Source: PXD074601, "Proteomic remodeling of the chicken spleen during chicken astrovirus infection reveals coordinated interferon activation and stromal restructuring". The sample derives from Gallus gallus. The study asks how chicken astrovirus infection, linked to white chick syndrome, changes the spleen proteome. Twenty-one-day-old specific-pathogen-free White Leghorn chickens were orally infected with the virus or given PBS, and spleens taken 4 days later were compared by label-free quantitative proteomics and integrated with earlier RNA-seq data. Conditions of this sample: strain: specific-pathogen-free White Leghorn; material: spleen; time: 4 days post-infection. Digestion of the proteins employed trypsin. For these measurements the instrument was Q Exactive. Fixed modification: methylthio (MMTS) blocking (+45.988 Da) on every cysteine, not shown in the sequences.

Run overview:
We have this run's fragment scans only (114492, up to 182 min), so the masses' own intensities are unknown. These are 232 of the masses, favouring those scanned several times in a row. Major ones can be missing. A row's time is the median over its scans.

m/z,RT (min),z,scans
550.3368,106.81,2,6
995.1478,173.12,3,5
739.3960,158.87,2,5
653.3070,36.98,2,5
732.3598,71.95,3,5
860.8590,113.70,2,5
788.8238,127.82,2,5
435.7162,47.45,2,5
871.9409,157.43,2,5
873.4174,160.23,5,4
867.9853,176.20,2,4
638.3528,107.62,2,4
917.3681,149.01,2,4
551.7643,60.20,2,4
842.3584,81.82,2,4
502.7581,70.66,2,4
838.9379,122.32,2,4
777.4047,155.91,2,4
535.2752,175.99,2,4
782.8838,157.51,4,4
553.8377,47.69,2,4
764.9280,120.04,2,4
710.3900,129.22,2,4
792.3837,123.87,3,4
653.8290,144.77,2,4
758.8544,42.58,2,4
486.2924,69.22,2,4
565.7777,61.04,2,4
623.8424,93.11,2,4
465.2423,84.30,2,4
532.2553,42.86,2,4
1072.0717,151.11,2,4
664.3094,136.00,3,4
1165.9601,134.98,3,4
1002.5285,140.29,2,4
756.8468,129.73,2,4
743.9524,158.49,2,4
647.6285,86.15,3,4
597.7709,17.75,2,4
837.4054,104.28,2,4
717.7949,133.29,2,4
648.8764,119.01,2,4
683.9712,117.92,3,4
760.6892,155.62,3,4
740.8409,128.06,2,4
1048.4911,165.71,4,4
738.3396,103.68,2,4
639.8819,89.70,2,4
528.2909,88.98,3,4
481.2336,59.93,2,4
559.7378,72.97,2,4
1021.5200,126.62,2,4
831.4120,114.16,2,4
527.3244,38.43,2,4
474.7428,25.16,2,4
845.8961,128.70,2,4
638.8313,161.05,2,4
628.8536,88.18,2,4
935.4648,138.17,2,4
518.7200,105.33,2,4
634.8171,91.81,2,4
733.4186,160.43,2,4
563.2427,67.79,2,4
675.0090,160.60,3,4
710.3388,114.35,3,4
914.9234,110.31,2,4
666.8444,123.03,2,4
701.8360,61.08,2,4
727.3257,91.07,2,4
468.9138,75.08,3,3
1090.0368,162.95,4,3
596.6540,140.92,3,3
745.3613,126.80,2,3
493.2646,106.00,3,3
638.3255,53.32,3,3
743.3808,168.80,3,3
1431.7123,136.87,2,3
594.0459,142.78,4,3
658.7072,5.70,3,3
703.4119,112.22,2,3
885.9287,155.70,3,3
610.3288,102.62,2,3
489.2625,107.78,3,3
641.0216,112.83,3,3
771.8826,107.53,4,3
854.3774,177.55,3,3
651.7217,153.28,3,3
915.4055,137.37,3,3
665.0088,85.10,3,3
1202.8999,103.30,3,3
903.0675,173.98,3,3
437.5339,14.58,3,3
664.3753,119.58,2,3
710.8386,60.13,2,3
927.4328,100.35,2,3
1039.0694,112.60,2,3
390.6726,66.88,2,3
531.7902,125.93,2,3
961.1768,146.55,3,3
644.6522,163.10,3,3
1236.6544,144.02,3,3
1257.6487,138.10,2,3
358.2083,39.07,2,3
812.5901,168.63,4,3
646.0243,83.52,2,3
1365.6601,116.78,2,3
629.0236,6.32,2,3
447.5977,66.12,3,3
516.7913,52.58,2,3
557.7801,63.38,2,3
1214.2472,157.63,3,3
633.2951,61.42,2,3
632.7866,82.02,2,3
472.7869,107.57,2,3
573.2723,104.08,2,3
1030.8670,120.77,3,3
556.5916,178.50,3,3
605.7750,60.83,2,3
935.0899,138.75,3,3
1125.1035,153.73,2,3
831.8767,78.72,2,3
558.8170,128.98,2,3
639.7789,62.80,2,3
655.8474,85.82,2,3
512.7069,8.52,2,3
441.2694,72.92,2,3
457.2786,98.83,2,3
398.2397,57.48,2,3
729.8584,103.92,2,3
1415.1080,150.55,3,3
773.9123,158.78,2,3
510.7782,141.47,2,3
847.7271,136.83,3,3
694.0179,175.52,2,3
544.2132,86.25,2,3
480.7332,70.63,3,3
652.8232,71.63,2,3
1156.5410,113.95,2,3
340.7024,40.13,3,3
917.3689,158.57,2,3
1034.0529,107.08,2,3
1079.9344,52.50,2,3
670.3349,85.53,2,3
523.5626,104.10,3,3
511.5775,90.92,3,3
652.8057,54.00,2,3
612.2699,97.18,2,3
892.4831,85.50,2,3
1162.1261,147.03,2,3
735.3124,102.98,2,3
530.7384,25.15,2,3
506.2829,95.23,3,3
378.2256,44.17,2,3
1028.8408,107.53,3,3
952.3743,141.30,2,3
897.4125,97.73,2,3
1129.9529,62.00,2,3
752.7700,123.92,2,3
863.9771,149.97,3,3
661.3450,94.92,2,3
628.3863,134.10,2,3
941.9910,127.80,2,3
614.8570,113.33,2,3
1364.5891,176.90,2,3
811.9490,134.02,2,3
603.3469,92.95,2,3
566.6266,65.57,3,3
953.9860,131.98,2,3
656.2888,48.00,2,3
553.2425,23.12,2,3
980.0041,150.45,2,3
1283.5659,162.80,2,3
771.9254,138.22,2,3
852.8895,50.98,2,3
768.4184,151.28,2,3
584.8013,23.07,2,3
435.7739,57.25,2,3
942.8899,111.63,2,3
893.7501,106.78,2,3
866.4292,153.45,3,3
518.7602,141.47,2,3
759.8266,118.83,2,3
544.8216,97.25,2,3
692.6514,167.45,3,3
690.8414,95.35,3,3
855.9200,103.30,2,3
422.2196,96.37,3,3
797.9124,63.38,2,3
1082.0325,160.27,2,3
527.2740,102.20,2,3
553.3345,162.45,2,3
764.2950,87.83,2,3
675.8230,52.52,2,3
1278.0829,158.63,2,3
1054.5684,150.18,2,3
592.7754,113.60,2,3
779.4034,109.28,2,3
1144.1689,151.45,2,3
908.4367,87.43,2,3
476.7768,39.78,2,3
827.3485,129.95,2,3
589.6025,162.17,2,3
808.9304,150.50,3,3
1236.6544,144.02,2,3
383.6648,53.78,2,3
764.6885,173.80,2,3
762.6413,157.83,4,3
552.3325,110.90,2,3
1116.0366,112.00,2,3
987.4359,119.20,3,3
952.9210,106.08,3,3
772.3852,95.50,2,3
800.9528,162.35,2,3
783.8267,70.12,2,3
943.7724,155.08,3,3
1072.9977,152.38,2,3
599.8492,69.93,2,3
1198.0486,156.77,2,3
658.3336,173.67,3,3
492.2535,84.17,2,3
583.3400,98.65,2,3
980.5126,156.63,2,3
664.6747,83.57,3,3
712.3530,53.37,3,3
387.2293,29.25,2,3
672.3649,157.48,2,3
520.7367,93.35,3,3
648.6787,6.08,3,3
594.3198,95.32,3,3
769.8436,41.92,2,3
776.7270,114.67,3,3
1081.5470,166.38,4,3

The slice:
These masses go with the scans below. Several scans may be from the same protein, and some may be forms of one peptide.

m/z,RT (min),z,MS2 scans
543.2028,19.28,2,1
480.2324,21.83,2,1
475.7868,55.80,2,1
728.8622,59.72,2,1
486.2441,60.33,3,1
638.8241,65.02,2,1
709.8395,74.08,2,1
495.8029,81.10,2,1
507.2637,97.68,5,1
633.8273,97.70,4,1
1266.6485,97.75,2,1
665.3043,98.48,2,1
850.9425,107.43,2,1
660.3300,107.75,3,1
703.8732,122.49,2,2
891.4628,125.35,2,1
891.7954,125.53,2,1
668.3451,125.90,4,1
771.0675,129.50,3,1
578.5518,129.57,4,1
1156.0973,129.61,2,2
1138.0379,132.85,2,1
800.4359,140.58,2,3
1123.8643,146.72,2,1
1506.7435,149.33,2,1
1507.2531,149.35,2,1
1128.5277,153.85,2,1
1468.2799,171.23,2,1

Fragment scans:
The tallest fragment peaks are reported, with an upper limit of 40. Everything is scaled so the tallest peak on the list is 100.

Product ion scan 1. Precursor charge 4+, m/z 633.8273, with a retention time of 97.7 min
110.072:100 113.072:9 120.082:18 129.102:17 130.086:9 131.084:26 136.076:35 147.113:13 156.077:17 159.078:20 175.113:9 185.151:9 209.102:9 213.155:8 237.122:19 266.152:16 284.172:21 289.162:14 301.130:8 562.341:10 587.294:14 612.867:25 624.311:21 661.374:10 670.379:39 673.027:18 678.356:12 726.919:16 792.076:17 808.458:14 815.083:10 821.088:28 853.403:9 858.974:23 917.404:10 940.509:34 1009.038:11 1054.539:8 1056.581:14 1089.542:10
Top candidate: ASDELHYTYLDTFGRPVIVAHK
Est. probability: 99%
Close rivals: none found
Protein: Dolichyl-diphosphooligosaccharide--protein glycosyltransferase subunit 1 (A0A8V1AFT8)
Peak annotations: H immonium 110.072; y12(2+) 670.379; Y immonium 136.076; y16(2+) 940.509; y21(3+) 821.088; a2 131.084; y11(2+) 612.867; y15(2+) 858.974; y2 284.172; b2 159.078; F immonium 120.082; y17(3+) 673.027; y20(3+) 792.076; y1-H2O 129.102; y13(2+) 726.919; y14(2+) 808.458; y18-H2O(2+) 1056.581; y1 147.113; y17(2+) 1009.038; y10(2+) 562.341; y12-H2O(2+) 661.374; b8 917.404; b19(2+) 1089.542; y1-NH3 130.086; int(AH) 209.102; int(HY) 301.130

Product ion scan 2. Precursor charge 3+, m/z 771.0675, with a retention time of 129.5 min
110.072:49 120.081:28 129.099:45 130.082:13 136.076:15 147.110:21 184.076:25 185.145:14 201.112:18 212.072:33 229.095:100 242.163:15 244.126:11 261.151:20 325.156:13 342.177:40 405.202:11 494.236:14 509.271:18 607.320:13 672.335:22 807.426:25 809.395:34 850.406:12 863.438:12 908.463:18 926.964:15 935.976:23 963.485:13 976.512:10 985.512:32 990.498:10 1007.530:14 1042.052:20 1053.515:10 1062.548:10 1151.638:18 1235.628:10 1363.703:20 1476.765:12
Top candidate: NNLVEQHIQDIVVHYTFNK
Est. probability: 99%
Close rivals: none found
Protein: Dolichyl-diphosphooligosaccharide--protein glycosyltransferase subunit 1 (A0A8V1AFT8)
Peak annotations: b2 229.095; H immonium 110.072; b3 342.177; y6 809.395; y16(2+) 985.512; F immonium 120.081; y13(2+) 807.426; y15(2+) 935.976; y5 672.335; y17(2+) 1042.052; y11 1363.703; y4 509.271; y7 908.463; Y immonium 136.076; y15-H2O(2+) 926.964; int(VEQH) 494.236; y8 1007.530; y6(2+) 405.202; y2-NH3 244.126; y16-H2O(2+) 976.512; y8-NH3 990.498

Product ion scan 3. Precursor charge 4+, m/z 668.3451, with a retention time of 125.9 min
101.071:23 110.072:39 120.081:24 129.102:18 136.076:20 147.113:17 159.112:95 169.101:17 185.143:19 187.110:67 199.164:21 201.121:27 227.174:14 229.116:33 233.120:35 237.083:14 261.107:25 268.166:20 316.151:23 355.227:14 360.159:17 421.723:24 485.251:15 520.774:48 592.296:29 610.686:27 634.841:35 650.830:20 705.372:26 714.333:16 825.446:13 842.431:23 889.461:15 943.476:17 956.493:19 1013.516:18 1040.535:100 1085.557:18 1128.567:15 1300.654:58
Top candidate: VSVEMVFTHVLQPYPTHITQSEK
Est. probability: 99%
Close rivals: none found
Protein: Dolichyl-diphosphooligosaccharide--protein glycosyltransferase subunit 1 (A0A8V1AFT8)
Peak annotations: y9 1040.535; a2 159.112; b2 187.110; y11 1300.654; y9(2+) 520.774; H immonium 110.072; int(VE) 229.116; y5 592.296; int(VE-CO) 201.121; y6 705.372; y7(2+) 421.723; F immonium 120.081; y7 842.431; int(SVE) 316.151; Q immonium 101.071; y11(2+) 650.830; b3-H2O 268.166; Y immonium 136.076; y1-H2O 129.102; y17(2+) 1013.516; y1 147.113; y8 943.476; int(VEM) 360.159; int(VFTH) 485.251; y15(2+) 889.461; y19(2+) 1128.567

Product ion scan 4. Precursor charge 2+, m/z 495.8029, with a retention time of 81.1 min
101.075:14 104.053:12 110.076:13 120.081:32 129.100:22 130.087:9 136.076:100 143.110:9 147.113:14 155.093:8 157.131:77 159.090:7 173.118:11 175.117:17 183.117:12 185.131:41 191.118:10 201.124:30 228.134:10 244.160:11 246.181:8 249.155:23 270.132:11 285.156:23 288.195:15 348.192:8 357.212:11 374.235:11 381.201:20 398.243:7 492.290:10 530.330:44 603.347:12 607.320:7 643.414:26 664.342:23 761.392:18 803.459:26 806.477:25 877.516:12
Top candidate: LAYLGVQVK
Est. probability: 99%
Close rivals: none found
Protein: Dolichyl-diphosphooligosaccharide--protein glycosyltransferase subunit 1 (A0A8V1AFT8)
Peak annotations: Y immonium 136.076; a2 157.131; y5 530.330; b2 185.131; y6 643.414; y7 806.477; int(GVQ) 285.156; y1 147.113; y8 877.516; y3-NH3 357.212; int(VQ) 228.134; y1-NH3 130.087; b3 348.192; y2 246.181; int(LGVQ) 398.243

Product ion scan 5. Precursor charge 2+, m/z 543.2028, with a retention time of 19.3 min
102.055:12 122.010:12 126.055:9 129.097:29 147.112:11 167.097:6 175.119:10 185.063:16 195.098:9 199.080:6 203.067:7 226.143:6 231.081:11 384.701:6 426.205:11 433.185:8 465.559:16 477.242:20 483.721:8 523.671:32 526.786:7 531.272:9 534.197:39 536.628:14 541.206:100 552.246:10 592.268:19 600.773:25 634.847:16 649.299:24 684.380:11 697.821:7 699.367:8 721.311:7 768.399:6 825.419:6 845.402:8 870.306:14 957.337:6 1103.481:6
Top candidate: QSCEDGSASR
Est. probability: 99%
Close rivals: none found
Protein: Zinc finger CCCH domain-containing protein 14 (ZC3H14, Q5F3Z9)
Peak annotations: precursor-H2O(2+) 534.197; y5 477.242; y6 592.268; y8 870.306; E immonium 102.055; y1 175.119; y7 721.311; y9 957.337

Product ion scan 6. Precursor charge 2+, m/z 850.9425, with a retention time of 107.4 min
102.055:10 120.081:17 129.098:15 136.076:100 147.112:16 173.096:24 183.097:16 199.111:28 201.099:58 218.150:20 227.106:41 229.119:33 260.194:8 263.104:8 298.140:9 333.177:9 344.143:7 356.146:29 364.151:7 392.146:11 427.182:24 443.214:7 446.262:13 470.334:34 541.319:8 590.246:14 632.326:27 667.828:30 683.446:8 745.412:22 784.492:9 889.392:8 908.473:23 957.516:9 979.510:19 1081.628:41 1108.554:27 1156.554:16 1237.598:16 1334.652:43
Top candidate: VEFDEPEATGGVPILK
Est. probability: 90%
Close rivals: none found
Protein: Neural cell adhesion molecule 1 (NCAM1, P13590)
Peak annotations: y11 1081.628; y4 470.334; b2 229.119; F immonium 120.081; y1 147.112; E immonium 102.055; y8 784.492; y2 260.194; y11(2+) 541.319; y7 683.446

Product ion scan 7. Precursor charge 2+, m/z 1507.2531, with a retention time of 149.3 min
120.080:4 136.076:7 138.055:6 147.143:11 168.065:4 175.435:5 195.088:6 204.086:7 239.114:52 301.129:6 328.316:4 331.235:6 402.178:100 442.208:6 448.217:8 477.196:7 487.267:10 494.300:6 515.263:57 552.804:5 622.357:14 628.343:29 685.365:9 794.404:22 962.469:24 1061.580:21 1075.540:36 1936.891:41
Top candidate: THYIIGYNLPSYEYLYNLGDQYALK selected as M+2
Est. probability: 90%
Close rivals: none found
Protein: Dolichyl-diphosphooligosaccharide--protein glycosyltransferase subunit 1 (A0A8V1AFT8)
Peak annotations: b3 402.178; b4 515.263; b2 239.114; b9 1075.540; b5 628.343; b8 962.469; y7 794.404; y5 622.357; a4 487.267; b6 685.365; int(IGYN) 448.217; Y immonium 136.076; int(PSYE) 477.196; y4 494.300; int(HY) 301.129; y3 331.235

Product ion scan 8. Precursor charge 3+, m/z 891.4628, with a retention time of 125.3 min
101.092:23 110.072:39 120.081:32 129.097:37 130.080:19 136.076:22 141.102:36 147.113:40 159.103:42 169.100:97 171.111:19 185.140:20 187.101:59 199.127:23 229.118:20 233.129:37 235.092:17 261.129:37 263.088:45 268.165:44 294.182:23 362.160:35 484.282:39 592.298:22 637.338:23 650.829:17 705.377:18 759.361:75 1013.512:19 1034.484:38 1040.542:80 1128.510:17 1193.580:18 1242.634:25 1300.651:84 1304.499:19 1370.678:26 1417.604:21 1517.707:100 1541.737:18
Top candidate: VSVEMVFTHVLQPYPTHITQSEK selected as M+2
Est. probability: 90%
Close rivals: none found
Protein: Dolichyl-diphosphooligosaccharide--protein glycosyltransferase subunit 1 (A0A8V1AFT8)
Peak annotations: b2-H2O 169.100; y11 1300.651; y9 1040.542; b3-H2O 268.165; y1 147.113; H immonium 110.072; F immonium 120.081; b11 1242.634; Y immonium 136.076; y5 592.298; y17(2+) 1013.512; y6 705.377; y11(2+) 650.829

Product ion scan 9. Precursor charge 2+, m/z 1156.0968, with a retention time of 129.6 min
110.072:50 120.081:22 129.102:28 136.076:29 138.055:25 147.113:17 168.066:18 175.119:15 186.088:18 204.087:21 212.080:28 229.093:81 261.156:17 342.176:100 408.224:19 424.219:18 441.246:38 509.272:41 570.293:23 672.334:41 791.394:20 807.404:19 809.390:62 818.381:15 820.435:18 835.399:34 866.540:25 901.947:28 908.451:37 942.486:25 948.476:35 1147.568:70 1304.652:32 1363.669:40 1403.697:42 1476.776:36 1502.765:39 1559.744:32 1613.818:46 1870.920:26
The same neutral mass as scan 2, in a different charge state and at about the same time. Shared peaks include that scan's b2, b3, y4, y5, y6 and y7.
Top candidate: NNLVEQHIQDIVVHYTFNK
Est. probability: 99%
Close rivals: none found
Protein: Dolichyl-diphosphooligosaccharide--protein glycosyltransferase subunit 1 (A0A8V1AFT8)
Peak annotations: b3 342.176; b2 229.093; precursor-NH3(2+) 1147.568; y6 809.390; H immonium 110.072; y13 1613.818; y5 672.334; y4 509.272; b4 441.246; y7 908.451; y12 1476.776; b8 948.476; b7 835.399; b11 1304.652; Y immonium 136.076; y1-H2O 129.102; b15(2+) 901.947; y15 1870.920; b5 570.293; F immonium 120.081; y6-H2O 791.394; y3 408.224; a7 807.404; b14(2+) 820.435; b4-NH3 424.219; y1 147.113; y2 261.156; b7-NH3 818.381

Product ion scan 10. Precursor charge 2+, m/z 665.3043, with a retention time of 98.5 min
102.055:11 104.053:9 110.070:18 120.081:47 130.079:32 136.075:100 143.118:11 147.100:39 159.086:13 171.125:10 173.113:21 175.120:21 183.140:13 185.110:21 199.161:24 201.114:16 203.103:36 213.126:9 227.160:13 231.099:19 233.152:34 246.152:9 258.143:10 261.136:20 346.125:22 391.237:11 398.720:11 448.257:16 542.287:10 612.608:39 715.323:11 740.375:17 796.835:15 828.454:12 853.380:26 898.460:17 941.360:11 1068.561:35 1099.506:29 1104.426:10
Top candidate: TEDMIEYGPFK
Est. probability: 99%
Close rivals: none found
Protein: Dolichyl-diphosphooligosaccharide--protein glycosyltransferase subunit 1 (A0A8V1AFT8)
Peak annotations: Y immonium 136.075; F immonium 120.081; a2 203.103; y9 1099.506; b3 346.125; b2 231.099; y6 740.375; y4 448.257; E immonium 102.055; y3 391.237; M immonium 104.053

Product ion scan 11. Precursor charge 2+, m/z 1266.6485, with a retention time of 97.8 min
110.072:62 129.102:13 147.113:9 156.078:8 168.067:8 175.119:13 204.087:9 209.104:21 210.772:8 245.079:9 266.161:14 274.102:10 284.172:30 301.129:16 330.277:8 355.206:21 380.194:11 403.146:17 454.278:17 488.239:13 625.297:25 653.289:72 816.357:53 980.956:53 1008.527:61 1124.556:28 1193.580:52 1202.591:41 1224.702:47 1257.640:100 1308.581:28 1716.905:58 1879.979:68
Top candidate: ASDELHYTYLDTFGRPVIVAHK
Est. probability: 90%
Close rivals: none found
Protein: Dolichyl-diphosphooligosaccharide--protein glycosyltransferase subunit 1 (A0A8V1AFT8)
Peak annotations: precursor-H2O(2+) 1257.640; b6 653.289; y16 1879.979; H immonium 110.072; b7 816.357; b21(2+) 1193.580; y11 1224.702; y2 284.172; b11 1308.581; a6 625.297; int(AH) 209.104; y3 355.206; y4 454.278; b4 403.146; int(HY) 301.129; y2-H2O 266.161; y1-H2O 129.102; int(ELH) 380.194; b3 274.102; int(DE) 245.079; y1 147.113

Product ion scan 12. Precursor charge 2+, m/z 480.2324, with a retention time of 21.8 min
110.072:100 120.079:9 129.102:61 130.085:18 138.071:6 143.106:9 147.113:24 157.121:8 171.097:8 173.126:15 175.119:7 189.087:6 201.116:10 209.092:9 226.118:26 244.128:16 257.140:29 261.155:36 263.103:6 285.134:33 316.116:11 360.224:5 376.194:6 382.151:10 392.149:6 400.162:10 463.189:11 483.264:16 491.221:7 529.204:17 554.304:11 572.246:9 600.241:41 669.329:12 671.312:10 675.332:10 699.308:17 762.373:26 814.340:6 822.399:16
Top candidate: HFDEAVNK
Est. probability: 99%
Close rivals: none found
Protein: Dolichyl-diphosphooligosaccharide--protein glycosyltransferase subunit 1 (A0A8V1AFT8)
Peak annotations: H immonium 110.072; y1-H2O 129.102; b5 600.241; y2 261.155; b2 285.134; a2 257.140; y1 147.113; y1-NH3 130.085; b6 699.308; b4 529.204; y2-NH3 244.128; y7 822.399; int(DEA) 316.116; y6 675.332; b3 400.162; b3-H2O 382.151; a6 671.312; a5 572.246; F immonium 120.079; int(FD) 263.103; y3 360.224

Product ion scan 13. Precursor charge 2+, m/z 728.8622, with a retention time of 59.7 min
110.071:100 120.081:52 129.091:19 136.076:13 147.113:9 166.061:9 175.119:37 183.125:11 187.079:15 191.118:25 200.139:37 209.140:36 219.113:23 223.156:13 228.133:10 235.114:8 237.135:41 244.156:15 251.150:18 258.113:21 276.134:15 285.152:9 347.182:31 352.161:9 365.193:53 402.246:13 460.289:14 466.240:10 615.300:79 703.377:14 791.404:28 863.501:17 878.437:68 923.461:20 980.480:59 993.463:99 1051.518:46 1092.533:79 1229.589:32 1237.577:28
Top candidate: NIHVDSPYEINR
Est. probability: 99%
Close rivals: none found
Protein: Dolichyl-diphosphooligosaccharide--protein glycosyltransferase subunit 1 (A0A8V1AFT8)
Peak annotations: H immonium 110.071; y8 993.463; y10(2+) 615.300; y9 1092.533; y7 878.437; b3 365.193; int(HV) 237.135; a2 200.139; y1 175.119; int(HV-CO) 209.140; y10 1229.589; b3-H2O 347.182; y6 791.404; int(IH) 251.150; int(IH-CO) 223.156; Y immonium 136.076; y3 402.246; b2 228.133; int(HVD) 352.161

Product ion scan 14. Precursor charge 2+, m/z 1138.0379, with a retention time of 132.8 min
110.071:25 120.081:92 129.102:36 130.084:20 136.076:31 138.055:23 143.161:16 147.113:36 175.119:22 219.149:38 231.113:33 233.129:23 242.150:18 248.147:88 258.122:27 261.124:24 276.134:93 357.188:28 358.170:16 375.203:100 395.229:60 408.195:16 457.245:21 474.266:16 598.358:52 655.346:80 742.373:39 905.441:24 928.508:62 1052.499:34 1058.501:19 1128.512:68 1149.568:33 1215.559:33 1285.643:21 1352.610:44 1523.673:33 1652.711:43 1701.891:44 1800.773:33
Top candidate: QFVVFEGNHYFYSPYFTK selected as M+2
Est. probability: 99%
Close rivals: none found
Protein: Dolichyl-diphosphooligosaccharide--protein glycosyltransferase subunit 1 (A0A8V1AFT8)
Peak annotations: b3 375.203; b2 276.134; F immonium 120.081; y5 655.346; precursor-NH3(2+) 1128.512; y3 395.229; y10 1352.610; y13 1652.711; y6 742.373; y1-H2O 129.102; y1 147.113; y8 1052.499; y9 1215.559; y12 1523.673; Y immonium 136.076; b3-H2O 357.188; b2-H2O 258.122; H immonium 110.071; y7 905.441; int(PY) 261.124; int(PY-CO) 233.129; b4-NH3 457.245; b9 1058.501; b3-NH3 358.170; b4 474.266

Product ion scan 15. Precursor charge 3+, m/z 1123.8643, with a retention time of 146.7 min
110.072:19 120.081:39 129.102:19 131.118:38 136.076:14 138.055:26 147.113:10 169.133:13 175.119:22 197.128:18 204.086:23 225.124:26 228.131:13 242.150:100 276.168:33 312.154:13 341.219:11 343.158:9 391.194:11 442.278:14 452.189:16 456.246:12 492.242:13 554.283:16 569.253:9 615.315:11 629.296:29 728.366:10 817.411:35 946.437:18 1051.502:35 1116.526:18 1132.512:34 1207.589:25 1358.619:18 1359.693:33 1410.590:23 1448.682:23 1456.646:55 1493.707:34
Top candidate: LQVDPVIEDTLQVTQDYYDGESMVHTDTR selected as M+2
Est. probability: 90%
Close rivals: none found
Protein: Zinc finger CCCH domain-containing protein 14 (ZC3H14, Q5F3Z9)
Peak annotations: b2 242.150; y25(2+) 1456.646; y10 1132.512; y2 276.168; y5 629.296; b2-NH3 225.124; y12 1410.590; y1 175.119; H immonium 110.072; y23(2+) 1358.619; int(PV) 197.128; y8 946.437; int(PVIED) 554.283; Y immonium 136.076; int(VDP) 312.154; int(PV-CO) 169.133; y4 492.242; b4 456.246; b3 341.219; y3 391.194; y6 728.366

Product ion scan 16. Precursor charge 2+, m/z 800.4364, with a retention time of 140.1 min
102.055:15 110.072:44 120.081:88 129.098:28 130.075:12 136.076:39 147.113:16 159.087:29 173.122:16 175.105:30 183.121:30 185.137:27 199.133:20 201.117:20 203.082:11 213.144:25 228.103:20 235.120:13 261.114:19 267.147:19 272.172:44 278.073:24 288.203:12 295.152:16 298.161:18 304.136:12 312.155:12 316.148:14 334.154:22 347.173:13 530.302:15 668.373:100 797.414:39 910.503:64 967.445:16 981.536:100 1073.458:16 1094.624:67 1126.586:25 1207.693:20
Top candidate: ASSFLLALEPGLEPR
Est. probability: 99%
Close rivals: none found
Protein: Dolichyl-diphosphooligosaccharide--protein glycosyltransferase subunit 1 (A0A8V1AFT8)
Peak annotations: y9 981.536; y6 668.373; F immonium 120.081; y10 1094.624; y8 910.503; y2 272.172; y7 797.414; y11 1207.693; E immonium 102.055

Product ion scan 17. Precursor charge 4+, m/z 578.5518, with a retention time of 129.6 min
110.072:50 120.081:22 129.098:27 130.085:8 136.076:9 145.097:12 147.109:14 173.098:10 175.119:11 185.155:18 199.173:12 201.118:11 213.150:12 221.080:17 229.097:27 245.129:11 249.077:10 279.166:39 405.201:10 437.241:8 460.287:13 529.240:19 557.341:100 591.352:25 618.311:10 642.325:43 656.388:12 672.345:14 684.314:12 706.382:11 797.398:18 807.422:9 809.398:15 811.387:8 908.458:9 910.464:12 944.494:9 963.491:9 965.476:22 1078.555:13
The same neutral mass as scan 9, in a different charge state and at about the same time. The peaks in common include that scan's b2, y5, y6 and y7.
Top candidate: NNLVEQHIQDIVVHYTFNK
Est. probability: 90%
Close rivals: none found
Protein: Dolichyl-diphosphooligosaccharide--protein glycosyltransferase subunit 1 (A0A8V1AFT8)
Peak annotations: H immonium 110.072; b2 229.097; F immonium 120.081; y6 809.398; y5 672.345; y6(2+) 405.201; y7 908.458; Y immonium 136.076; y13(2+) 807.422; y1-NH3 130.085
Probable second peptide in the scan: DYLHLPPEIVPATLR (3+), giving y1 175.119; y4 460.287; b4 529.240; y5 557.341; b5 642.325; b8 965.476; b9 1078.555

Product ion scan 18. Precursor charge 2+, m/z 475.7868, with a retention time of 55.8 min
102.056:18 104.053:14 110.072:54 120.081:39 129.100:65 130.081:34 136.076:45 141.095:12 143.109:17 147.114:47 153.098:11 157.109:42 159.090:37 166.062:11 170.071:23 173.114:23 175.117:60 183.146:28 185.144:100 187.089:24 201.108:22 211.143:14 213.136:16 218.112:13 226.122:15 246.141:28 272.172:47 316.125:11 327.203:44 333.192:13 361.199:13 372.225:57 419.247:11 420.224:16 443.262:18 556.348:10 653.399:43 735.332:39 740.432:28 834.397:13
Top candidate: LPSPLAPGAK
Est. probability: 99%
Close rivals: none found
Protein: Dolichyl-diphosphooligosaccharide--protein glycosyltransferase subunit 1 (A0A8V1AFT8)
Peak annotations: y4 372.225; y1 147.114; y7(2+) 327.203; y7 653.399; a2 183.146; y8 740.432; y5 443.262; b2 211.143; y9(2+) 419.247; y6 556.348

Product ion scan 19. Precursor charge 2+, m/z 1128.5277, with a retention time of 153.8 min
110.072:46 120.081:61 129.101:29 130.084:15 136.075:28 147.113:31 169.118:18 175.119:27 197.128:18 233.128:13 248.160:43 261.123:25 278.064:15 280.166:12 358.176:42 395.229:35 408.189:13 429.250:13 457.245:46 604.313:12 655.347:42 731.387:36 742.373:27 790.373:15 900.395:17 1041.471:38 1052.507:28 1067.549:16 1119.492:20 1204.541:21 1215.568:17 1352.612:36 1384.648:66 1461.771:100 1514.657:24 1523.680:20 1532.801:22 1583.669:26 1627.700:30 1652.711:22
Top candidate: [Gln->pyro-Glu]-QFVVFEGNHYFYSPYFTK
Est. probability: 99%
Close rivals: none found
Protein: Dolichyl-diphosphooligosaccharide--protein glycosyltransferase subunit 1 (A0A8V1AFT8)
Peak annotations: F immonium 120.081; b4 457.245; H immonium 110.072; y2 248.160; y5 655.347; b3 358.176; b9 1041.471; y10 1352.612; y3 395.229; y1 147.113; y1-H2O 129.101; Y immonium 136.075; y8 1052.507; y6 742.373; b13-H2O 1583.669; int(PY) 261.123; b12 1514.657; y13 1652.711; b10 1204.541; y12 1523.680; y14(2+) 900.395; y9 1215.568; b7 790.373; y1-NH3 130.084; int(PY-CO) 233.128; a4 429.250; int(PYF) 408.189; b5 604.313

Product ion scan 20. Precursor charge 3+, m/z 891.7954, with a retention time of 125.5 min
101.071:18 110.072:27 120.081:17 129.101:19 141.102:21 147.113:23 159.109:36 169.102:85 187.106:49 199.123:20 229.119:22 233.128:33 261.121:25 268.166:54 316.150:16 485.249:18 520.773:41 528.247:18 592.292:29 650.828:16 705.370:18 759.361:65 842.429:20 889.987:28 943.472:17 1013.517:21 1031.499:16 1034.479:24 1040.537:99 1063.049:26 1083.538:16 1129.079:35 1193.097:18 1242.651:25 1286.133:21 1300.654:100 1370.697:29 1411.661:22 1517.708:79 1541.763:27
Top candidate: VSVEMVFTHVLQPYPTHITQSEK selected as M+3
Est. probability: 99%
Close rivals: none found
Protein: Dolichyl-diphosphooligosaccharide--protein glycosyltransferase subunit 1 (A0A8V1AFT8)
Peak annotations: y11 1300.654; y9 1040.537; b3-H2O 268.166; b2 187.106; y9(2+) 520.773; int(PY-CO) 233.128; b12 1370.697; y5 592.292; H immonium 110.072; y18(2+) 1063.049; int(PY) 261.121; b11 1242.651; y1 147.113; y12-NH3 1411.661; int(VE) 229.119; y17(2+) 1013.517; y22(2+) 1286.133; y7 842.429; y1-H2O 129.101; Q immonium 101.071; y6 705.370; int(VFTH) 485.249; y20(2+) 1193.097; b5-H2O 528.247; F immonium 120.081; y8 943.472; int(SVE) 316.150; y11(2+) 650.828

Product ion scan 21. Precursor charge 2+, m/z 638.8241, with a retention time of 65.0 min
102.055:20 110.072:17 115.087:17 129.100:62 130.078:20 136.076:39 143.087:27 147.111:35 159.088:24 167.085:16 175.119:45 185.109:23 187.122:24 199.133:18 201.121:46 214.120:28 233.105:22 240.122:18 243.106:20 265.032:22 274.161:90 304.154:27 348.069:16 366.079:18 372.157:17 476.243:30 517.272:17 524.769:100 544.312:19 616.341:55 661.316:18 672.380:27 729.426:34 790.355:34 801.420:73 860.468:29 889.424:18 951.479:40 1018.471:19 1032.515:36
Top candidate: DIPPYSQDTLK
Est. probability: 65%
Close rivals: none found
Protein: Dolichyl-diphosphooligosaccharide--protein glycosyltransferase subunit 1 (A0A8V1AFT8), if the peptide is right
Peak annotations: y9(2+) 524.769; a2 201.121; y8 951.479; Y immonium 136.076; y1 147.111; y8(2+) 476.243

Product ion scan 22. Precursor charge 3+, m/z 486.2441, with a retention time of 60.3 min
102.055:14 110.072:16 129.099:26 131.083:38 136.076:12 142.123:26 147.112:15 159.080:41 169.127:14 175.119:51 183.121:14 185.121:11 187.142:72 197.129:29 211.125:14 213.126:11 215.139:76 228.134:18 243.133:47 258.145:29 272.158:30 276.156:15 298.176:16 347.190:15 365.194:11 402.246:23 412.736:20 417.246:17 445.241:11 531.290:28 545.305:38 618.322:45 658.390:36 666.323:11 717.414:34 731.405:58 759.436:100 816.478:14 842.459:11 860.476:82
Same neutral mass as scan 13, in a different charge state. Shared peaks include that scan's b2, b3, y1 and y3.
Top candidate: NIHVDSPYEINR
Est. probability: 90%
Close rivals: none found
Protein: Dolichyl-diphosphooligosaccharide--protein glycosyltransferase subunit 1 (A0A8V1AFT8)
Peak annotations: y1 175.119; y4 531.290; y3 402.246; b2 228.134; H immonium 110.072; E immonium 102.055; Y immonium 136.076; b6 666.323; b3 365.194

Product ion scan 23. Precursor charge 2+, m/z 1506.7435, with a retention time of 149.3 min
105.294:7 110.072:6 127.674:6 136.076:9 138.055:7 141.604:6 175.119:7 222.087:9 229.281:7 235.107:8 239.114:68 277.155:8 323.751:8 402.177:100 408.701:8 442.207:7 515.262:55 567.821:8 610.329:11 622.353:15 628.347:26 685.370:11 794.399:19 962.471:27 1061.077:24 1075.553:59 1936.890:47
Top candidate: THYIIGYNLPSYEYLYNLGDQYALK selected as M+1
Est. probability: 85%
Close rivals: none found
Protein: Dolichyl-diphosphooligosaccharide--protein glycosyltransferase subunit 1 (A0A8V1AFT8)
Peak annotations: b3 402.177; b2 239.114; b9 1075.553; b4 515.262; b8 962.471; b5 628.347; y7 794.399; y5 622.353; b6 685.370; b5-H2O 610.329; Y immonium 136.076; int(YI) 277.155; int(YA) 235.107; H immonium 110.072

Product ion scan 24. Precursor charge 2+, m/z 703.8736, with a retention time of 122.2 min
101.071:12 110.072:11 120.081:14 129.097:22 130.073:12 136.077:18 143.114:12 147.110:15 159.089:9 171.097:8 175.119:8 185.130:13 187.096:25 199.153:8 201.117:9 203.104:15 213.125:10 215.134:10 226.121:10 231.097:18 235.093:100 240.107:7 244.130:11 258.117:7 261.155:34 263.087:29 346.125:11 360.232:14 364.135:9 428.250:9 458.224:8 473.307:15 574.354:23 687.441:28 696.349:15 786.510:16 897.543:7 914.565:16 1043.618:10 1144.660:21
Top candidate: CITEQVLTLVNK
Est. probability: 99%
Close rivals: none found
Protein: Dolichyl-diphosphooligosaccharide--protein glycosyltransferase subunit 1 (A0A8V1AFT8)
Peak annotations: a2 235.093; y2 261.155; b2 263.087; y6 687.441; y5 574.354; y10 1144.660; int(TE) 231.097; y8 914.565; y7 786.510; int(TE-CO) 203.104; y4 473.307; Q immonium 101.071; b3-H2O 346.125; y2-NH3 244.130; y9 1043.618; b3 364.135; int(TLVN) 428.250; int(TEQV) 458.224; y8-NH3 897.543

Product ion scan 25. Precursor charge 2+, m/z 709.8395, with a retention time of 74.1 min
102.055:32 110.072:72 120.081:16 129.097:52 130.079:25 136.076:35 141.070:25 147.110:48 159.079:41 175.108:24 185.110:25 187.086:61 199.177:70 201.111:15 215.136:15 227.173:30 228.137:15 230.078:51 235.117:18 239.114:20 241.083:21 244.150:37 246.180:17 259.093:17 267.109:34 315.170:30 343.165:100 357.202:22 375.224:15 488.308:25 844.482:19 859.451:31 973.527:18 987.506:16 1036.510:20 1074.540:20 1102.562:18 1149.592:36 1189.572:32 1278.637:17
Top candidate: GEEEEENILEVK selected as M+1
Est. probability: 99%
Close rivals: none found
Protein: Dolichyl-diphosphooligosaccharide--protein glycosyltransferase subunit 1 (A0A8V1AFT8)
Peak annotations: y1 147.110; a2 159.079; E immonium 102.055; y4 488.308; y7 844.482; y9 1102.562; y8 973.527; y2 246.180; y3 375.224

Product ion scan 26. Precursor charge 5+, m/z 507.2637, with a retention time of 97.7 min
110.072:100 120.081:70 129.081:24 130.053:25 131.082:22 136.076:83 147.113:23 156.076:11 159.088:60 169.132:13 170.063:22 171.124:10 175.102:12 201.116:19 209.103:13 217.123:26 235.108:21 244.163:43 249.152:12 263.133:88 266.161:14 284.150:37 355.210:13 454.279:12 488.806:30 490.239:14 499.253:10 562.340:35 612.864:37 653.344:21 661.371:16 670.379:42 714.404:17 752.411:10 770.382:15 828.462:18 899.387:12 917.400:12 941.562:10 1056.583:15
The same neutral mass as scan 11, in a different charge state and at about the same time. The peaks in common include scan 11's y1, y3 and y4.
Top candidate: ASDELHYTYLDTFGRPVIVAHK
Est. probability: 90%
Close rivals: none found
Protein: Dolichyl-diphosphooligosaccharide--protein glycosyltransferase subunit 1 (A0A8V1AFT8)
Peak annotations: H immonium 110.072; Y immonium 136.076; F immonium 120.081; y12(2+) 670.379; y11(2+) 612.864; y10(2+) 562.340; y9(2+) 488.806; y1 147.113; a2 131.082; y12-H2O(2+) 661.371; y18-H2O(2+) 1056.583; y2-H2O 266.161; int(AH) 209.103; y3 355.210; b8-H2O 899.387; b8 917.400; y4 454.279

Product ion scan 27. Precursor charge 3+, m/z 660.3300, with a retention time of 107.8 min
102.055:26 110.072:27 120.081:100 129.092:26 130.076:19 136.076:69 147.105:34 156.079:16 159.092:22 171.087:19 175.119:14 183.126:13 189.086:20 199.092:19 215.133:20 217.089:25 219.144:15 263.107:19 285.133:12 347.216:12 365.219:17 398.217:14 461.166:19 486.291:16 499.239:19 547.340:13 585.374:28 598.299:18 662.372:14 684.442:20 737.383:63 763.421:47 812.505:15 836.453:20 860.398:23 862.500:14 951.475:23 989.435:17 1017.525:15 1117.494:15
Top candidate: FVDHVFDEQVTDSLTVK
Est. probability: 99%
Close rivals: none found
Protein: Dolichyl-diphosphooligosaccharide--protein glycosyltransferase subunit 1 (A0A8V1AFT8)
Peak annotations: F immonium 120.081; y7 763.421; H immonium 110.072; E immonium 102.055; b7 860.398; b5 598.299; b8 989.435; b9 1117.494; y6 662.372; y5 547.340

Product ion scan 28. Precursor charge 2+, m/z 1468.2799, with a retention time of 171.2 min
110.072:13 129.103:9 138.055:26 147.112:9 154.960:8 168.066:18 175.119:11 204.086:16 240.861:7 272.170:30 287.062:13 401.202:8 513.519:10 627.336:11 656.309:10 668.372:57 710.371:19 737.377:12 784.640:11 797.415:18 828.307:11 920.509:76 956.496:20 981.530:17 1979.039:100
Top candidate: VSAELSLANAPGGPAASSFLLALEPGLEPR selected as M+1
Est. probability: 60%
Close rivals: none found
Protein: Dolichyl-diphosphooligosaccharide--protein glycosyltransferase subunit 1 (A0A8V1AFT8), if the peptide is right
Peak annotations: y20 1979.039; y6 668.372; y2 272.170; b10 956.496; y7 797.415; y9 981.530; y1 175.119; int(SAEL) 401.202

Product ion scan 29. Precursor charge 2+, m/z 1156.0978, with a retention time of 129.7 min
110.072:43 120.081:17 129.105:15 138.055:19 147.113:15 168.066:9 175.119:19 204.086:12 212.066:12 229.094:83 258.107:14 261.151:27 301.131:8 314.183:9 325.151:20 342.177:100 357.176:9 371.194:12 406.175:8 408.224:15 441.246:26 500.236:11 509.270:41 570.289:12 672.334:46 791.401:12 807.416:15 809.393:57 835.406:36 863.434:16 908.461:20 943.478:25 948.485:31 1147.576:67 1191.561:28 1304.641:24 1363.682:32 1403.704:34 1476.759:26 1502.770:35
The same neutral mass as scan 2, at another charge and at about the same time. Shared peaks include that scan's b2, b3, y4, y5, y6, y7, y11 and y13(2+).
Top candidate: NNLVEQHIQDIVVHYTFNK
Est. probability: 99%
Close rivals: none found
Protein: Dolichyl-diphosphooligosaccharide--protein glycosyltransferase subunit 1 (A0A8V1AFT8)
Peak annotations: b3 342.177; b2 229.094; precursor-NH3(2+) 1147.576; y6 809.393; y5 672.334; H immonium 110.072; y4 509.270; b7 835.406; b13 1502.770; b12 1403.704; y11 1363.682; b8 948.485; b10 1191.561; y2 261.151; y12 1476.759; b4 441.246; b16-H2O(2+) 943.478; b11 1304.641; b3-NH3 325.151; y7 908.461; F immonium 120.081; y13(2+) 807.416; y3 408.224; y1 147.113; int(EQ) 258.107; b5 570.289; b2-NH3 212.066; a3 314.183; int(VEQ) 357.176; int(HY) 301.131

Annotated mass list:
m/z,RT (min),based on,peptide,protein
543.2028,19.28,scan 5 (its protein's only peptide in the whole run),QSCEDGSASR,ZC3H14 (rests on one peptide)
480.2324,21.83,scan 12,HFDEAVNK,Dolichyl-diphosphooligosaccharide--protein glycosyltransferase subunit 1 (A0A8V1AFT8)
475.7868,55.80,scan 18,LPSPLAPGAK,Dolichyl-diphosphooligosaccharide--protein glycosyltransferase subunit 1 (A0A8V1AFT8)
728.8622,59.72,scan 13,NIHVDSPYEINR,Dolichyl-diphosphooligosaccharide--protein glycosyltransferase subunit 1 (A0A8V1AFT8)
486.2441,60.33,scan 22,NIHVDSPYEINR,Dolichyl-diphosphooligosaccharide--protein glycosyltransferase subunit 1 (A0A8V1AFT8)
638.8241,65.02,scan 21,DIPPYSQDTLK (uncertain),"Dolichyl-diphosphooligosaccharide--protein glycosyltransferase subunit 1 (A0A8V1AFT8), if the peptide is right"
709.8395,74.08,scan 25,GEEEEENILEVK selected as M+1,Dolichyl-diphosphooligosaccharide--protein glycosyltransferase subunit 1 (A0A8V1AFT8)
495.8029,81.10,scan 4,LAYLGVQVK,Dolichyl-diphosphooligosaccharide--protein glycosyltransferase subunit 1 (A0A8V1AFT8)
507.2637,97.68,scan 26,ASDELHYTYLDTFGRPVIVAHK,Dolichyl-diphosphooligosaccharide--protein glycosyltransferase subunit 1 (A0A8V1AFT8)
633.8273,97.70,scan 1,ASDELHYTYLDTFGRPVIVAHK,Dolichyl-diphosphooligosaccharide--protein glycosyltransferase subunit 1 (A0A8V1AFT8)
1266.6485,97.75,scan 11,ASDELHYTYLDTFGRPVIVAHK,Dolichyl-diphosphooligosaccharide--protein glycosyltransferase subunit 1 (A0A8V1AFT8)
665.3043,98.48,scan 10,TEDMIEYGPFK,Dolichyl-diphosphooligosaccharide--protein glycosyltransferase subunit 1 (A0A8V1AFT8)
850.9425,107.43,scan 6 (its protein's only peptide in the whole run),VEFDEPEATGGVPILK,NCAM1 (rests on one peptide)
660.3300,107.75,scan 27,FVDHVFDEQVTDSLTVK,Dolichyl-diphosphooligosaccharide--protein glycosyltransferase subunit 1 (A0A8V1AFT8)
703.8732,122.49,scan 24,CITEQVLTLVNK,Dolichyl-diphosphooligosaccharide--protein glycosyltransferase subunit 1 (A0A8V1AFT8)
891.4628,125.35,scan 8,VSVEMVFTHVLQPYPTHITQSEK selected as M+2,Dolichyl-diphosphooligosaccharide--protein glycosyltransferase subunit 1 (A0A8V1AFT8)
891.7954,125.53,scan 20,VSVEMVFTHVLQPYPTHITQSEK selected as M+3,Dolichyl-diphosphooligosaccharide--protein glycosyltransferase subunit 1 (A0A8V1AFT8)
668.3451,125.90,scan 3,VSVEMVFTHVLQPYPTHITQSEK,Dolichyl-diphosphooligosaccharide--protein glycosyltransferase subunit 1 (A0A8V1AFT8)
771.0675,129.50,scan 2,NNLVEQHIQDIVVHYTFNK,Dolichyl-diphosphooligosaccharide--protein glycosyltransferase subunit 1 (A0A8V1AFT8)
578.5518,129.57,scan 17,NNLVEQHIQDIVVHYTFNK,Dolichyl-diphosphooligosaccharide--protein glycosyltransferase subunit 1 (A0A8V1AFT8)
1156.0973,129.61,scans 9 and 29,NNLVEQHIQDIVVHYTFNK,Dolichyl-diphosphooligosaccharide--protein glycosyltransferase subunit 1 (A0A8V1AFT8)
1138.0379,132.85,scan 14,QFVVFEGNHYFYSPYFTK selected as M+2,Dolichyl-diphosphooligosaccharide--protein glycosyltransferase subunit 1 (A0A8V1AFT8)
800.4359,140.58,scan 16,ASSFLLALEPGLEPR,Dolichyl-diphosphooligosaccharide--protein glycosyltransferase subunit 1 (A0A8V1AFT8)
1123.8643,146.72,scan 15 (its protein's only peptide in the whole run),LQVDPVIEDTLQVTQDYYDGESMVHTDTR selected as M+2,ZC3H14 (rests on one peptide)
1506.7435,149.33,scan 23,THYIIGYNLPSYEYLYNLGDQYALK selected as M+1,Dolichyl-diphosphooligosaccharide--protein glycosyltransferase subunit 1 (A0A8V1AFT8)
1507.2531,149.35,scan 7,THYIIGYNLPSYEYLYNLGDQYALK selected as M+2,Dolichyl-diphosphooligosaccharide--protein glycosyltransferase subunit 1 (A0A8V1AFT8)
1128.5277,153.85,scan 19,[Gln->pyro-Glu]-QFVVFEGNHYFYSPYFTK,Dolichyl-diphosphooligosaccharide--protein glycosyltransferase subunit 1 (A0A8V1AFT8)
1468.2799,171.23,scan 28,VSAELSLANAPGGPAASSFLLALEPGLEPR selected as M+1 (uncertain),"Dolichyl-diphosphooligosaccharide--protein glycosyltransferase subunit 1 (A0A8V1AFT8), if the peptide is right"

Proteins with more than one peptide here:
- Scans 1, 2, 3, 4, 7, 8, 9, 10, 11, 12, 13, 14, 16, 17, 18, 19, 20, 22, 23, 24, 25, 26, 27 and 29: 14 peptides of Dolichyl-diphosphooligosaccharide--protein glycosyltransferase subunit 1 (A0A8V1AFT8). These scans cover residues 151-186, 202-211, 214-254, 279-289, 413-437, 440-456, 465-517, 562-573 and 580-587 of its 692 residues. Scans 21 and 28 may belong here too.
- Scans 5 and 15: 2 peptides of Zinc finger CCCH domain-containing protein 14 (ZC3H14, Q5F3Z9). These scans cover residues 145-154 and 434-462 of its 730 residues.